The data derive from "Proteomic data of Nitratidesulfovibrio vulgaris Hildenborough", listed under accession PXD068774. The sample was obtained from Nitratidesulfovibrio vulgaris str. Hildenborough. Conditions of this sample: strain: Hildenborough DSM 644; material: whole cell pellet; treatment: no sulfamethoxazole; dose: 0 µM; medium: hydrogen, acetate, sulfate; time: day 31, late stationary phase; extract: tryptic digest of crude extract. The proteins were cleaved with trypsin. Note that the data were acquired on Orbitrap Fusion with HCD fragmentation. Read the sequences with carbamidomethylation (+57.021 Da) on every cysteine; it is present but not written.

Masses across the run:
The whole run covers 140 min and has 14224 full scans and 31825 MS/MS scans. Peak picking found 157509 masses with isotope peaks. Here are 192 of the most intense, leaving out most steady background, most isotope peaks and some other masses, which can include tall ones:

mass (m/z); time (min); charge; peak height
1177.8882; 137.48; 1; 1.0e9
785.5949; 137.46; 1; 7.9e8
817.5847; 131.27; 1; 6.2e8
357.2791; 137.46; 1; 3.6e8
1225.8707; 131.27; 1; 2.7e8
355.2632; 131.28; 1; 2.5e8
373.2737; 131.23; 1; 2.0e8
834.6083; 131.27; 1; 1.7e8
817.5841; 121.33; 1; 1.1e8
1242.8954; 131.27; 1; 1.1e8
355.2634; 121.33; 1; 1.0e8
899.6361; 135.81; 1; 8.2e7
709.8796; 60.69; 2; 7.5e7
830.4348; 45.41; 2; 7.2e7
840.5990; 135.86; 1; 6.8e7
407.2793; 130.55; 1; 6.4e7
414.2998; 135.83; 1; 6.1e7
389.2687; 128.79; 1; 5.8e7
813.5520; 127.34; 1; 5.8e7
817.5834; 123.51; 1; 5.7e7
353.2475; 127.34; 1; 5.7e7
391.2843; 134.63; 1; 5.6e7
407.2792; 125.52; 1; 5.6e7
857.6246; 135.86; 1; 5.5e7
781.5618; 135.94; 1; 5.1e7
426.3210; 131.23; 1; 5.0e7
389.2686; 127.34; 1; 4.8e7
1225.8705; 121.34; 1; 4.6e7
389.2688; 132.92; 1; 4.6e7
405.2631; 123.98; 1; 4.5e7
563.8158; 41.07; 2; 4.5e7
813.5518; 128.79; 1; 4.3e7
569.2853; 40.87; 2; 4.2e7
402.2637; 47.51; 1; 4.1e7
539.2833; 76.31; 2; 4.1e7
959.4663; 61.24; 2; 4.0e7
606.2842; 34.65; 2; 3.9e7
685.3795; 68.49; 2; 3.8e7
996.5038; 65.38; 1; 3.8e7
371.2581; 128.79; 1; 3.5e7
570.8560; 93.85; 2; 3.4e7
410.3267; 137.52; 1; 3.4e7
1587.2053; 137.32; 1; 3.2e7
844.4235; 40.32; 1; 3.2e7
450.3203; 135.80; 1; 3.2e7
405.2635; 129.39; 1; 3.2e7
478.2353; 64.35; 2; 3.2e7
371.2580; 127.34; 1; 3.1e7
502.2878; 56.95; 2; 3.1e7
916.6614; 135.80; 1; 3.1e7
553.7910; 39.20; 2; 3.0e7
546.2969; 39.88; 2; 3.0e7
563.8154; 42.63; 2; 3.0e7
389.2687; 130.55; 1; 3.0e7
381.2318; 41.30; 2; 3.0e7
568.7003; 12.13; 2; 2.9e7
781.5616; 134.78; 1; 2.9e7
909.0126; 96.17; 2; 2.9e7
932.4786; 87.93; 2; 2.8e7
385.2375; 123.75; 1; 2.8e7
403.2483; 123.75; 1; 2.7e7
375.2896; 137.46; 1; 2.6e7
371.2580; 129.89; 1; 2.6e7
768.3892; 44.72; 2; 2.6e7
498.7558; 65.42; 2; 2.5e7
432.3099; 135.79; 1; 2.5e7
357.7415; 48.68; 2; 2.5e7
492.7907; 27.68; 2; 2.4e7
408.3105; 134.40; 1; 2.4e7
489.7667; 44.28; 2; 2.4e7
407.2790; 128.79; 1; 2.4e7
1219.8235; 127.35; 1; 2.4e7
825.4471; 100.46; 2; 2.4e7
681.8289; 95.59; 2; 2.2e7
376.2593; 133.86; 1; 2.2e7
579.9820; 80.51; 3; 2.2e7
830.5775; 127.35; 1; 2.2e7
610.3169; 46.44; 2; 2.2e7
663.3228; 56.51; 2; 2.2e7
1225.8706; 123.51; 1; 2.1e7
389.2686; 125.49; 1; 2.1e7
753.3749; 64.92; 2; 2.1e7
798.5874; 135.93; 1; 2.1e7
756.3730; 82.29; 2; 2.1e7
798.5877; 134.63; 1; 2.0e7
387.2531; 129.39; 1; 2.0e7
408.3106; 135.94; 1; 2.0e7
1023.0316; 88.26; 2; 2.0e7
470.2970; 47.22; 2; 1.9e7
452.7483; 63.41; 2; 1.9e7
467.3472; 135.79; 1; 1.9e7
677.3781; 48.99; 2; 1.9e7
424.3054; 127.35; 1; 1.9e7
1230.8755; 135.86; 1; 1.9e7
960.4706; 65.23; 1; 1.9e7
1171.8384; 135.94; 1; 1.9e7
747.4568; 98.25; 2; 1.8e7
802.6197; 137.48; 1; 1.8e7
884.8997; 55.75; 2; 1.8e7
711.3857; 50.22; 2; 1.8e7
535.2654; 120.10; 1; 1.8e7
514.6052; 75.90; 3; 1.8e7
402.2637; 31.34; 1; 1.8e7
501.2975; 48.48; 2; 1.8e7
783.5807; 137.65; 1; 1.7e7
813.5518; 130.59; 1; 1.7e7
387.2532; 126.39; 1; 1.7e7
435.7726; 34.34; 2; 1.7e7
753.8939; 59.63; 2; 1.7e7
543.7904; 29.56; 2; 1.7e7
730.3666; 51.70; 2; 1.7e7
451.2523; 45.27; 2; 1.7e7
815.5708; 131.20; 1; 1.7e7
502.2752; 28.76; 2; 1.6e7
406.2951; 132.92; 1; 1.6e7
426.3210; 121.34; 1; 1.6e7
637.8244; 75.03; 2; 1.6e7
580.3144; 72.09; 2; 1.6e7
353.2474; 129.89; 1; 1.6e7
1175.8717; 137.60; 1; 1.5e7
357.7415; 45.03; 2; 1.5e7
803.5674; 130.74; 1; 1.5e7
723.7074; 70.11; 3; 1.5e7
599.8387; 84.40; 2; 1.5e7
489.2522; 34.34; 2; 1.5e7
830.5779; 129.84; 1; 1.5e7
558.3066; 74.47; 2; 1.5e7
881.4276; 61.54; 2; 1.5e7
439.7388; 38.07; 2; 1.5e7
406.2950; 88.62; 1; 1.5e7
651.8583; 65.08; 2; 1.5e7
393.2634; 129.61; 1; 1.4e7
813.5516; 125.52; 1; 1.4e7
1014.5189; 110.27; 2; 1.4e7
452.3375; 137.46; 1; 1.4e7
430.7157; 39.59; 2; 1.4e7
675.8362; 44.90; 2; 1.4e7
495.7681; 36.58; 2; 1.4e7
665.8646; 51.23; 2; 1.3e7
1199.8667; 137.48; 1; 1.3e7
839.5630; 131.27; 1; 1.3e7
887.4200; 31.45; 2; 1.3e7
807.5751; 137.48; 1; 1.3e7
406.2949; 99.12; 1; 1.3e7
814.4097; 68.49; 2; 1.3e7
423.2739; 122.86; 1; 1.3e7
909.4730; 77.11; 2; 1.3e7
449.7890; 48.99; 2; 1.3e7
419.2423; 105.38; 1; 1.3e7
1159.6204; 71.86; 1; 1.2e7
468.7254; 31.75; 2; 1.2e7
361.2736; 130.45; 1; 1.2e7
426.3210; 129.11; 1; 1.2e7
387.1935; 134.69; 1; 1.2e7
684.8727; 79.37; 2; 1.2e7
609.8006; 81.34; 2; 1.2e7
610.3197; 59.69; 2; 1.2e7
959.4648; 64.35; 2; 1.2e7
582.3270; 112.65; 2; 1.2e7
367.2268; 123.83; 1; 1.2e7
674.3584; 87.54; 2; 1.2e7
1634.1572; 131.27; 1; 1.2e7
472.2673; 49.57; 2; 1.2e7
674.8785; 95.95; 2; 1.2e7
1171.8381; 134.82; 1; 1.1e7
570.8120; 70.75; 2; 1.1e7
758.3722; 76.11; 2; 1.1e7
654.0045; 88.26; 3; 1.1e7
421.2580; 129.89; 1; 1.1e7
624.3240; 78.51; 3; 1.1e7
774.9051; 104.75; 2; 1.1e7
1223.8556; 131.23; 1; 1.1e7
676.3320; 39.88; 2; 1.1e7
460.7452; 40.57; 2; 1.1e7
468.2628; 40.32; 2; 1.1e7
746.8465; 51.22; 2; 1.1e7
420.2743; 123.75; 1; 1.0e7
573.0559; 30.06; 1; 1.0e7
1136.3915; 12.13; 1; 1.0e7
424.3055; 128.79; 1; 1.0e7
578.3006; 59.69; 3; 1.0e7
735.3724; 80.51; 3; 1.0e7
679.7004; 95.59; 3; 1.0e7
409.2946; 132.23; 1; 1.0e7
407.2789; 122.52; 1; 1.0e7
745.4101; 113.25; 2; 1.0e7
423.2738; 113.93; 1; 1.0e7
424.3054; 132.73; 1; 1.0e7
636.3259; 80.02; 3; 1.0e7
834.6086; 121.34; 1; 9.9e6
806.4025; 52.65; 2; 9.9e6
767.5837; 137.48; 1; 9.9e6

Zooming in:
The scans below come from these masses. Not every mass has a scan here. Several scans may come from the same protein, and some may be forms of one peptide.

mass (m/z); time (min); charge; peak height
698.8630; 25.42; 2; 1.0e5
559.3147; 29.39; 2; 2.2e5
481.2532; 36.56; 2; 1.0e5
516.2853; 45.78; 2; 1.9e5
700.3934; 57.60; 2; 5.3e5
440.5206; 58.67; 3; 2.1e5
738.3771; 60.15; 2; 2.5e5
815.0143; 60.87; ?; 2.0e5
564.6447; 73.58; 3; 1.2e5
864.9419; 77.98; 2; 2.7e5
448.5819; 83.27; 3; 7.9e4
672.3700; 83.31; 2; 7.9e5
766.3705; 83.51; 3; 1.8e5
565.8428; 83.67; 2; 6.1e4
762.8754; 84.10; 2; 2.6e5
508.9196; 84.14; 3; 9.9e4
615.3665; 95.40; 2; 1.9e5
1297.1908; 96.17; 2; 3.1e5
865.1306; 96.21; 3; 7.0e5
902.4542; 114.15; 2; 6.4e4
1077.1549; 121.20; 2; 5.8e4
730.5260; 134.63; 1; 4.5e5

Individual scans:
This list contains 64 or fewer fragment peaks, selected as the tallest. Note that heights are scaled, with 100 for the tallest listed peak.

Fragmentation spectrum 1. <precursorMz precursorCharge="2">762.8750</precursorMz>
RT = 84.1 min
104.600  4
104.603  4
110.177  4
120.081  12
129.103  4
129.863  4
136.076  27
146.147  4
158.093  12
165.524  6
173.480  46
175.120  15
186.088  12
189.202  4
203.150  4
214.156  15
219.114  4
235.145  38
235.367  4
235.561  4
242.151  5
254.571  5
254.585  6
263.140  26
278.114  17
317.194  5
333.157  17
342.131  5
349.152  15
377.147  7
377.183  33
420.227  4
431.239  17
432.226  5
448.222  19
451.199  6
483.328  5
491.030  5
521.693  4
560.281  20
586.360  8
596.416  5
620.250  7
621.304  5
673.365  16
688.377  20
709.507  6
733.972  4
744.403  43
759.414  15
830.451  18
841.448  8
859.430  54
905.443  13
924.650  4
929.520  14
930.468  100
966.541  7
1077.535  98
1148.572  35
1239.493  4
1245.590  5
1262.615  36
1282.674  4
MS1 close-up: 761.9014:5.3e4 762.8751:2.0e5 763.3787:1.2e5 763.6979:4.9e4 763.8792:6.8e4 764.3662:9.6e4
Best candidate: VYNAFADAIENAAR
Match probability: 99%
Ions assigned: 120.081 immonium F, 136.076 immonium Y, 158.093 y1-NH3, 175.120 y1, 186.088 int. NA, 219.114 int. AF, 235.145 a2, 263.140 b2, 278.114 int. YN, 317.194 y3, 333.157 int. NAF, 349.152 int. YNA, 377.183 b3, 420.227 a4, 431.239 y4, 448.222 b4, 560.281 y5, 673.365 y6, 744.403 y7, 859.430 y8, 930.468 y9, 1077.535 y10, 1148.572 y11, 1245.590 y12-NH3, 1262.615 y12

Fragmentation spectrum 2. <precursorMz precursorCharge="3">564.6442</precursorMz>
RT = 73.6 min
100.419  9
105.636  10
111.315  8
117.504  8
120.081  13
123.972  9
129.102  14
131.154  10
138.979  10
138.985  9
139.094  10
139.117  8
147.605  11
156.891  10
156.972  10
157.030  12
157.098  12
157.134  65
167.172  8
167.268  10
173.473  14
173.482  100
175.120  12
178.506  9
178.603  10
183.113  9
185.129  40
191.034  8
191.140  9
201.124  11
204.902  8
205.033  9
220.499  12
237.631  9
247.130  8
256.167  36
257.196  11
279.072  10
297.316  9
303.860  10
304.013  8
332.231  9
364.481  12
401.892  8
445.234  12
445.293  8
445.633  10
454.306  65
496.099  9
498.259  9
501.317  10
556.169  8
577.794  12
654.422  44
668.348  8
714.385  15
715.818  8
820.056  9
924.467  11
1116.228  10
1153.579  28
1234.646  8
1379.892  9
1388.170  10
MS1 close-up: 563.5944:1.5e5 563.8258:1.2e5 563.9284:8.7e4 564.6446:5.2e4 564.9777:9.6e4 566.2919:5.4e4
Best candidate: ALAALVSAAQQEQHVR
Match probability: 90%
Ions assigned: 157.134 a2, 175.120 y1, 185.129 b2, 256.167 b3, 498.259 y8 2+, 668.348 y5, 924.467 y7, 1153.579 y10, 1234.646 y11-H2O

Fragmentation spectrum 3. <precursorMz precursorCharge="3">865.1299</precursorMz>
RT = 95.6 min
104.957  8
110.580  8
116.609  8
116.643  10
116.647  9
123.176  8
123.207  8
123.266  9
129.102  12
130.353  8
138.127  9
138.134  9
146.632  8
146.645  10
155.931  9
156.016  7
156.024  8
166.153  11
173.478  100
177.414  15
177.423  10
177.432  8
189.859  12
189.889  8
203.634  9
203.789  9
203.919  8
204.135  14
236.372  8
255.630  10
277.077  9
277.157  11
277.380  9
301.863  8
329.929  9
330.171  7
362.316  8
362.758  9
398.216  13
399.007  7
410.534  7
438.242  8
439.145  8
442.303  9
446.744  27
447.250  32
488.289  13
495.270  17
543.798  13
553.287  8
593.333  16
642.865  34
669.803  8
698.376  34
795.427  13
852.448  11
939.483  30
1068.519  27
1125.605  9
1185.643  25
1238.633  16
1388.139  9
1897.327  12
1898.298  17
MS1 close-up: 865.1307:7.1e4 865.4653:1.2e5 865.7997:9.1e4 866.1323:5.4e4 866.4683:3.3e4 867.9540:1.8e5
Best candidate: IPASTVEPPPPVVAGLESEYISGVGK
Match probability: 85%
Ions assigned: 129.102 y1-H2O, 204.135 y2, 447.250 y5, 488.289 int. PPPPV, 698.376 b7, 795.427 b8, 852.448 y8, 939.483 y9, 1068.519 y10, 1185.643 b12, 1238.633 y12

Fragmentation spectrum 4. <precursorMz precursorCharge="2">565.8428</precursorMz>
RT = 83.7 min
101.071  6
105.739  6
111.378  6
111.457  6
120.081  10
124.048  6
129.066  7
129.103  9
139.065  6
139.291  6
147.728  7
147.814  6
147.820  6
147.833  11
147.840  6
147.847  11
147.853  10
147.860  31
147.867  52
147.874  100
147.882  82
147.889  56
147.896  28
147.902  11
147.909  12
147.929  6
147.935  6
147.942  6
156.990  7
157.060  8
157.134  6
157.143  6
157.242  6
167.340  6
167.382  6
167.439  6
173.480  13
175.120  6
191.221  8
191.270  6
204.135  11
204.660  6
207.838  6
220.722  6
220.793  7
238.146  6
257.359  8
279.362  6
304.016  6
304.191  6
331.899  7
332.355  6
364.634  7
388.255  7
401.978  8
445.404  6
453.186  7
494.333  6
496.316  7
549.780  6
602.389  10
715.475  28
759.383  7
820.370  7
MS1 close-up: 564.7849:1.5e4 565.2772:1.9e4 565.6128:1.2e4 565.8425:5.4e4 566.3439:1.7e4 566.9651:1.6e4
Best candidate: GASSLLTLAIGK
Match probability: 90%
Ions assigned: 101.071 a2, 129.066 b2, 129.103 y1-H2O, 204.135 y2, 388.255 y4, 602.389 y6, 715.475 y7

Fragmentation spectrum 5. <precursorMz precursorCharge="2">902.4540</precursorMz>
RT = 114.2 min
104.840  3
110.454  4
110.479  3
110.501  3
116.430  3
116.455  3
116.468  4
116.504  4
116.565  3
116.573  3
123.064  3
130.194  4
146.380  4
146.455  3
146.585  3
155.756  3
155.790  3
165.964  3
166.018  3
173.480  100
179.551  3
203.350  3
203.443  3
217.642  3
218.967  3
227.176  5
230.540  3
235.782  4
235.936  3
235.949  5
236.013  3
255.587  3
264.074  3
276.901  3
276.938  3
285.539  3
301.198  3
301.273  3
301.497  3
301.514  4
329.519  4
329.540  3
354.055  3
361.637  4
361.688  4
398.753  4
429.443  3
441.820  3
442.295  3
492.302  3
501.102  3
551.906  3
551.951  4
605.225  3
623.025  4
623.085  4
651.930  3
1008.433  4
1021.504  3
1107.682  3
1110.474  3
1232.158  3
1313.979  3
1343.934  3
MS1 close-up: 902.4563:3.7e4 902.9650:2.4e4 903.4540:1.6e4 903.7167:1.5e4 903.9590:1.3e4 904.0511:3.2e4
Best candidate: LLLLDEVCDGLDAMAR
Match probability: 40%
Ions assigned: 227.176 b2, 1008.433 y9

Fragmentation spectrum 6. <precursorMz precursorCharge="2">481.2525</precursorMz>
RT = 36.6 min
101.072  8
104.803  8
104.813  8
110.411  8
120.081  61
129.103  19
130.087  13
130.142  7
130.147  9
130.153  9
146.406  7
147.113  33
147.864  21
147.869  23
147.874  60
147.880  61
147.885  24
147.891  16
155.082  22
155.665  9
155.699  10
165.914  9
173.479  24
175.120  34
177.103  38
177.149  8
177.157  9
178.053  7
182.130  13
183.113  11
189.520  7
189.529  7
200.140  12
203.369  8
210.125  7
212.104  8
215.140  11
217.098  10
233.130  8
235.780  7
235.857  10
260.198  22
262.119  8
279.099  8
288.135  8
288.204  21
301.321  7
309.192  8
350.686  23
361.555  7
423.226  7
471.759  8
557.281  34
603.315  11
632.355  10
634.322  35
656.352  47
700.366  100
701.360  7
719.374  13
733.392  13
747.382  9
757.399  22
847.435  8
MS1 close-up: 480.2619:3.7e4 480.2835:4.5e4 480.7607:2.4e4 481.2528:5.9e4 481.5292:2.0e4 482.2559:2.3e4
Best candidate: not identified

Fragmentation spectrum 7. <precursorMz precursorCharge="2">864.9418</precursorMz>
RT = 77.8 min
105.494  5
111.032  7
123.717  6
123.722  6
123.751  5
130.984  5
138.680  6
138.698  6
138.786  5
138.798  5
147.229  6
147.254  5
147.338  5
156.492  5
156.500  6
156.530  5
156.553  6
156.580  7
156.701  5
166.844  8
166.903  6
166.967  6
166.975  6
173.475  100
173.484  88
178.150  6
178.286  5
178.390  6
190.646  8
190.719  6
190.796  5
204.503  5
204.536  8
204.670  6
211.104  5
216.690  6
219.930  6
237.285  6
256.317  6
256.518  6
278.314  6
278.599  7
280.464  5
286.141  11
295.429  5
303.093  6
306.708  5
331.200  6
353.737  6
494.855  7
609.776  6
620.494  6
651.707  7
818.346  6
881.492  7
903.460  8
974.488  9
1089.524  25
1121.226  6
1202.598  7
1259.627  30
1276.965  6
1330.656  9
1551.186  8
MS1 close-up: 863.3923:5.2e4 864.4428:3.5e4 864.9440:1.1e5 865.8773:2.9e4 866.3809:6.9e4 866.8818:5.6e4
Best candidate: GVEIAGIDADSLDAVAGR
Match probability: 90%
Ions assigned: 286.141 b3, 903.460 y9, 974.488 y10, 1089.524 y11, 1202.598 y12, 1259.627 y13, 1330.656 y14

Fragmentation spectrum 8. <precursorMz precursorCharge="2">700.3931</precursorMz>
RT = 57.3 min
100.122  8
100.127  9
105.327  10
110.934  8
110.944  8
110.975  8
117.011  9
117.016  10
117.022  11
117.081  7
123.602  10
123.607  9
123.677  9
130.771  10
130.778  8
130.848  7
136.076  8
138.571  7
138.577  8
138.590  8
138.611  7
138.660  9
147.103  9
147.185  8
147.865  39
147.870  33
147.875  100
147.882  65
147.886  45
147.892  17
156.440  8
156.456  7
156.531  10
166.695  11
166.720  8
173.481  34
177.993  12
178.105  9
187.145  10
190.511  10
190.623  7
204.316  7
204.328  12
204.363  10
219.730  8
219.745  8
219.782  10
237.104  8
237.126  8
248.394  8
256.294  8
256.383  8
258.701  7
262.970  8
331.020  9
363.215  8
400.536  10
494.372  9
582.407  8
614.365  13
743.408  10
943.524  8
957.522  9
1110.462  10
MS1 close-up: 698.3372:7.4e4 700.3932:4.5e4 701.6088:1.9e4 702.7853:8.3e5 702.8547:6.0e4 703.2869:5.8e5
Best candidate: TLLETVEPAAVTR
Match probability: 90%
Ions assigned: 187.145 a2, 614.365 y6, 743.408 y7, 943.524 y9

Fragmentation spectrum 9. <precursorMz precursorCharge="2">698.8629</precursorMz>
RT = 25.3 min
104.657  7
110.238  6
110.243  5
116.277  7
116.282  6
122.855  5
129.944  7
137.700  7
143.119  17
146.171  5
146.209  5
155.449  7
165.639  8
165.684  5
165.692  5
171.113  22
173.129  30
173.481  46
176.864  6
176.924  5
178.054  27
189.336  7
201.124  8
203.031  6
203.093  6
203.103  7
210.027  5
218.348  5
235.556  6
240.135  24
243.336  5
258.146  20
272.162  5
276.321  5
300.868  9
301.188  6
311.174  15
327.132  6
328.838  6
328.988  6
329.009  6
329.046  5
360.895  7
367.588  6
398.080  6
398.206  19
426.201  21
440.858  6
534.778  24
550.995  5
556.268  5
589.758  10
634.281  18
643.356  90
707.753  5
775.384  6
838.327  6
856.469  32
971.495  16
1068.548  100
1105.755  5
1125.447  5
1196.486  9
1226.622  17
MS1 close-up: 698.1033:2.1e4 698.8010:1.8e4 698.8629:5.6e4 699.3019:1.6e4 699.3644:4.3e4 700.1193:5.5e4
Best candidate: AVSAPDGGVPVSGQR
Match probability: 90%
Ions assigned: 143.119 a2, 171.113 b2, 240.135 b3-H2O, 258.146 b3, 311.174 b4-H2O, 327.132 int. PDGG, 426.201 int. PDGGV, 534.778 y11 2+, 643.356 y6, 856.469 y9, 971.495 y10, 1068.548 y11, 1226.622 y13

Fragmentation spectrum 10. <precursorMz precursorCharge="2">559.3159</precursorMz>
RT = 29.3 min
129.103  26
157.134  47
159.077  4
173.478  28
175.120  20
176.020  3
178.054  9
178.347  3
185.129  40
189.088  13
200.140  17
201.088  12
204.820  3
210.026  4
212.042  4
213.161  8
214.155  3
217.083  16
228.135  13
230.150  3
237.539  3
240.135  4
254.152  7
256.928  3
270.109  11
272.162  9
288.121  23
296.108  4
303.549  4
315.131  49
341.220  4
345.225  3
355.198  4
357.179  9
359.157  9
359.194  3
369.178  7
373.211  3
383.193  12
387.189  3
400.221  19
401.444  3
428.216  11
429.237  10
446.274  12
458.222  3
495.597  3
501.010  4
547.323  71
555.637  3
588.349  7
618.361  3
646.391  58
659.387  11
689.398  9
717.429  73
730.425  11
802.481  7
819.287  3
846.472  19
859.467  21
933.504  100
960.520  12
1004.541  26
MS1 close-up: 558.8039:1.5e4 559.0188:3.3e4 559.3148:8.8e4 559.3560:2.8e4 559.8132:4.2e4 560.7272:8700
Best candidate: LASEAVTTAVR
Match probability: 99%
Ions assigned: 157.134 a2, 159.077 int. AS, 175.120 y1, 185.129 b2, 189.088 int. SE-CO, 201.088 int. EA, 217.083 int. SE, 254.152 b3-H2O, 270.109 int. ASE-H2O, 272.162 b3, 288.121 int. ASE, 345.225 y3, 359.157 int. ASEA, 373.211 int. AVTT, 383.193 b4-H2O, 387.189 int. SEAV, 446.274 y4, 547.323 y5, 646.391 y6, 717.429 y7, 846.472 y8, 933.504 y9, 1004.541 y10

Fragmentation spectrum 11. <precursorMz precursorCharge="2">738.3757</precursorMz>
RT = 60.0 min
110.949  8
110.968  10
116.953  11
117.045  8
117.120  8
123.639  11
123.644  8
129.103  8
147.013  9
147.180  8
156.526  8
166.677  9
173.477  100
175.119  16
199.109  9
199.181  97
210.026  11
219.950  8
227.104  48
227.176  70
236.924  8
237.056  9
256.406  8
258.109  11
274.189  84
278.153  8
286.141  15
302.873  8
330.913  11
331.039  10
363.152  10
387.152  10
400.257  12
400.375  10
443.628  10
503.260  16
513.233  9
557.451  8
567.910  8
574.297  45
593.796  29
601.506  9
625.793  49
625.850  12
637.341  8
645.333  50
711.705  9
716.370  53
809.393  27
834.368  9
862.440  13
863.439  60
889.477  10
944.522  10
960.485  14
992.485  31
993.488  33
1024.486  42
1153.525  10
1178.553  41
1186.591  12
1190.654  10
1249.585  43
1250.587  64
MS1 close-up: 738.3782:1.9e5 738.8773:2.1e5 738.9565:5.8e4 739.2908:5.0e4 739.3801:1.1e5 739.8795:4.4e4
Best candidate: LLAGEEFAAAGGDVR
Match probability: 99%
Ions assigned: 175.119 y1, 199.181 a2, 227.176 b2, 258.109 int. AGE, 274.189 y2, 387.152 int. AGEE, 503.260 y5, 574.297 y6, 645.333 y7, 716.370 y8, 863.439 y9, 992.485 y10, 993.488 y10 isotope, 1178.553 y12, 1249.585 y13, 1250.587 y13 isotope

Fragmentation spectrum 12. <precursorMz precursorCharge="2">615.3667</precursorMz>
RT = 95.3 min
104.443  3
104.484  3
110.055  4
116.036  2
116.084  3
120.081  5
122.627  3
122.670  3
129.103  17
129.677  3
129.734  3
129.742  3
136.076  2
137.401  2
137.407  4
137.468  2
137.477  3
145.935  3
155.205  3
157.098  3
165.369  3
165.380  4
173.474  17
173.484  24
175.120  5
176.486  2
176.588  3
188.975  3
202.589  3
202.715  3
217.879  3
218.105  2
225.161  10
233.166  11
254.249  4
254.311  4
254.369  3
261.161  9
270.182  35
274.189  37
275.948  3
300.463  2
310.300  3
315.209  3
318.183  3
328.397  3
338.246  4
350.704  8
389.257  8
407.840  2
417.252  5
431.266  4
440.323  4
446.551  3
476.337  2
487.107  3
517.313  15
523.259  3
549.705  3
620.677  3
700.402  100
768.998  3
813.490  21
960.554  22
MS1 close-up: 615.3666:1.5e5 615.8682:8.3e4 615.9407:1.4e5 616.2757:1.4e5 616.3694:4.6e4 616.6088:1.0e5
Best candidate: GVLFIPTLDVR
Match probability: 99%
Ions assigned: 120.081 immonium F, 129.103 a2, 157.098 b2, 175.120 y1, 233.166 int. LF-CO, 261.161 int. LF, 270.182 b3, 274.189 y2, 350.704 y6 2+, 389.257 a4, 417.252 b4, 700.402 y6, 813.490 y7, 960.554 y8

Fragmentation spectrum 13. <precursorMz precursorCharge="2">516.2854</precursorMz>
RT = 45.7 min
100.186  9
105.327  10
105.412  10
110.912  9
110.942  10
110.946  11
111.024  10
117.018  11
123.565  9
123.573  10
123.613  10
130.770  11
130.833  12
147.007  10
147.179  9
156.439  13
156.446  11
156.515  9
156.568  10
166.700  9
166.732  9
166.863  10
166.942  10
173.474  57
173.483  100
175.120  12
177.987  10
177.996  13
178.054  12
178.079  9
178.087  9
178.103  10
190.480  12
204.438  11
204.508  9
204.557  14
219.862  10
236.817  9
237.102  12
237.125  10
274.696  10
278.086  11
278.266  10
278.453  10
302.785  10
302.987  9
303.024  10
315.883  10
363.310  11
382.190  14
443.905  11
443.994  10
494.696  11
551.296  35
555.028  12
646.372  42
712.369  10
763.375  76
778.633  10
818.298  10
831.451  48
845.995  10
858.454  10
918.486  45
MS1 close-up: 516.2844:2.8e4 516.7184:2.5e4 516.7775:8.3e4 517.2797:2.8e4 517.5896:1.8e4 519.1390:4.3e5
Best candidate: LSGQLNFPR
Match probability: 90%
Ions assigned: 175.120 y1, 646.372 y5, 831.451 y7, 918.486 y8

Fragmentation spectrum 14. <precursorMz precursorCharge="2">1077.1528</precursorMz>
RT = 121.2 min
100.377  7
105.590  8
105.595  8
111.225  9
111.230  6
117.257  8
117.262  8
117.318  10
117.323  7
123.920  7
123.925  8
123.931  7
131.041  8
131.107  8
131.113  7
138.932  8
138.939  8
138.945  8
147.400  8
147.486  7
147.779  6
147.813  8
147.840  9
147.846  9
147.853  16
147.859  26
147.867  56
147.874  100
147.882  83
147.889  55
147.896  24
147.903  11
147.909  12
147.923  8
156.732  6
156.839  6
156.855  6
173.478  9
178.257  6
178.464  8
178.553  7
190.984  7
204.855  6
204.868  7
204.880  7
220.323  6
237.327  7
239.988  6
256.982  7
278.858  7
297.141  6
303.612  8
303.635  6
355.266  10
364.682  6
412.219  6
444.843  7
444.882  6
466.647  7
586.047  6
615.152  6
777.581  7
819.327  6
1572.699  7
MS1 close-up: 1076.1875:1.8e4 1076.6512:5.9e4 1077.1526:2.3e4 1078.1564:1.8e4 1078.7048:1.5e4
Best candidate: no peptide assigned

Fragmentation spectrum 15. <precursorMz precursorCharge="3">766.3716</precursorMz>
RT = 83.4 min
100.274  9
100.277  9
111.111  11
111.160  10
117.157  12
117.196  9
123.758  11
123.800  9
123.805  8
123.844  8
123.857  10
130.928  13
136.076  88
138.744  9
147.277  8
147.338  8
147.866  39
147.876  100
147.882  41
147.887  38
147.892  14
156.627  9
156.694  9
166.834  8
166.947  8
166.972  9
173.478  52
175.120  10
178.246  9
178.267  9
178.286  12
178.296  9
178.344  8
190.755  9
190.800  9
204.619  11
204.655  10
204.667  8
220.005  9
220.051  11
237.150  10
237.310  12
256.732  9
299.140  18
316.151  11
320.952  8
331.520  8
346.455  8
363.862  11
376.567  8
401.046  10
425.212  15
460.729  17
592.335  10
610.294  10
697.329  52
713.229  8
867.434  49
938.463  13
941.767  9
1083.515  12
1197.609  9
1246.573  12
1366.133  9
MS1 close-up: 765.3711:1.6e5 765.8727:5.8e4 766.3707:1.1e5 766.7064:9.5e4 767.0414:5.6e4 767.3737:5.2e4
Best candidate: unknown

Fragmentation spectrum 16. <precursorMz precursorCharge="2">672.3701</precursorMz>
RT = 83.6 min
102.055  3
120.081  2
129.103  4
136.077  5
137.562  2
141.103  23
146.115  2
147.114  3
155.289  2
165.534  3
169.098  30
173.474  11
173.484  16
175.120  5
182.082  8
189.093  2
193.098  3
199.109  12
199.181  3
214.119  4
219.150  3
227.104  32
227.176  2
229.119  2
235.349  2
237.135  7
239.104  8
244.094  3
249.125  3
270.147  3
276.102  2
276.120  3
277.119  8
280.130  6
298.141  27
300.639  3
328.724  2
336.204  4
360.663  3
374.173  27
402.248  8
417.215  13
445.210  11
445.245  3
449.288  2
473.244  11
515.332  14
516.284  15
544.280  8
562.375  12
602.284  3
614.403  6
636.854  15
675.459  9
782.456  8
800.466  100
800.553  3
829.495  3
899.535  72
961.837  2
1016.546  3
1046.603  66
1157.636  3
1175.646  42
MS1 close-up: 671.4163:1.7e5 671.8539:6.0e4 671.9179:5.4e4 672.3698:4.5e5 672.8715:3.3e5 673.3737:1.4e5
Best candidate: APEFVEGVINLR
Match probability: 99%
Ions assigned: 102.055 immonium E, 120.081 immonium F, 141.103 a2, 169.098 b2, 175.120 y1, 199.109 int. PE-CO, 227.104 int. PE, 229.119 int. VE, 249.125 int. EF-CO, 270.147 a3, 277.119 int. EF, 280.130 b3-H2O, 298.141 b3, 374.173 int. PEF, 402.248 y3, 417.215 a4, 445.210 b4, 473.244 int. PEFV, 515.332 y4, 516.284 a5, 544.280 b5, 602.284 int. PEFVE, 614.403 y5, 636.854 y11 2+, 782.456 y7-H2O, 800.466 y7, 899.535 y8, 1046.603 y9, 1157.636 y10-H2O, 1175.646 y10

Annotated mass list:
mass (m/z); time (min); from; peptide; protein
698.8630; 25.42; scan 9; AVSAPDGGVPVSGQR; ABC transporter, ATP-binding protein (Q728W1)
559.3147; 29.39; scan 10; LASEAVTTAVR; Hydantoinase/oxoprolinase family protein (Q729V7)
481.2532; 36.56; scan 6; unknown; -
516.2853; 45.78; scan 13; LSGQLNFPR; Hydantoinase/oxoprolinase family protein (Q729V7)
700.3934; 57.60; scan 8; TLLETVEPAAVTR; Hydantoinase/oxoprolinase family protein (Q729V7)
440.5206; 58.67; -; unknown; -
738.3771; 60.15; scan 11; LLAGEEFAAAGGDVR; ABC transporter, ATP-binding protein (Q728W1)
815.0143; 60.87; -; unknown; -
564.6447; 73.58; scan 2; ALAALVSAAQQEQHVR; ABC transporter, ATP-binding protein (Q728W1)
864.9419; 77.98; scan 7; GVEIAGIDADSLDAVAGR; Hydantoinase/oxoprolinase family protein (Q729V7)
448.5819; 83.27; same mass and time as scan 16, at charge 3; APEFVEGVINLR; cheW-2
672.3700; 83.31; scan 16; APEFVEGVINLR; cheW-2
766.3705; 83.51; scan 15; unknown; -
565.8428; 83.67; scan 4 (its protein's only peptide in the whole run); GASSLLTLAIGK; FtsK/SpoIIIE family protein (Q72BG9) (rests on one peptide)
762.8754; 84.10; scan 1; VYNAFADAIENAAR; Hydantoinase/oxoprolinase family protein (Q729V7)
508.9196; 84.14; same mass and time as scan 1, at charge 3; VYNAFADAIENAAR; Hydantoinase/oxoprolinase family protein (Q729V7)
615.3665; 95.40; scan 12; GVLFIPTLDVR; Hydantoinase/oxoprolinase family protein (Q729V7)
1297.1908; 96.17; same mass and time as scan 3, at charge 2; IPASTVEPPPPVVAGLESEYISGVGK; cheW-2
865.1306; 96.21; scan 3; IPASTVEPPPPVVAGLESEYISGVGK; cheW-2
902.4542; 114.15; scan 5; LLLLDEVCDGLDAMAR (only a guess); ABC transporter, ATP-binding protein (Q728W1), if the peptide is right
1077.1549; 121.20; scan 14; unknown; -
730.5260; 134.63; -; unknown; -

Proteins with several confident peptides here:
- Scans 1, 7, 8, 10, 12 and 13: 6 peptides of Hydantoinase/oxoprolinase family protein (DVU_2240, Q729V7). These scans cover residues 45-57, 109-126, 169-177, 191-204, 371-381 and 470-480 of its 550 residues.
- Scans 2, 9 and 11: 3 peptides of ABC transporter, ATP-binding protein (DVU_2491, Q728W1). These scans cover residues 72-86, 151-166 and 438-452 of its 632 residues. Scan 5 may belong here too.
- Scans 3 and 16: 2 peptides of Chemotaxis protein CheW (cheW-2, Q72AT6). These scans cover residues 47-58 and 107-132 of its 158 residues.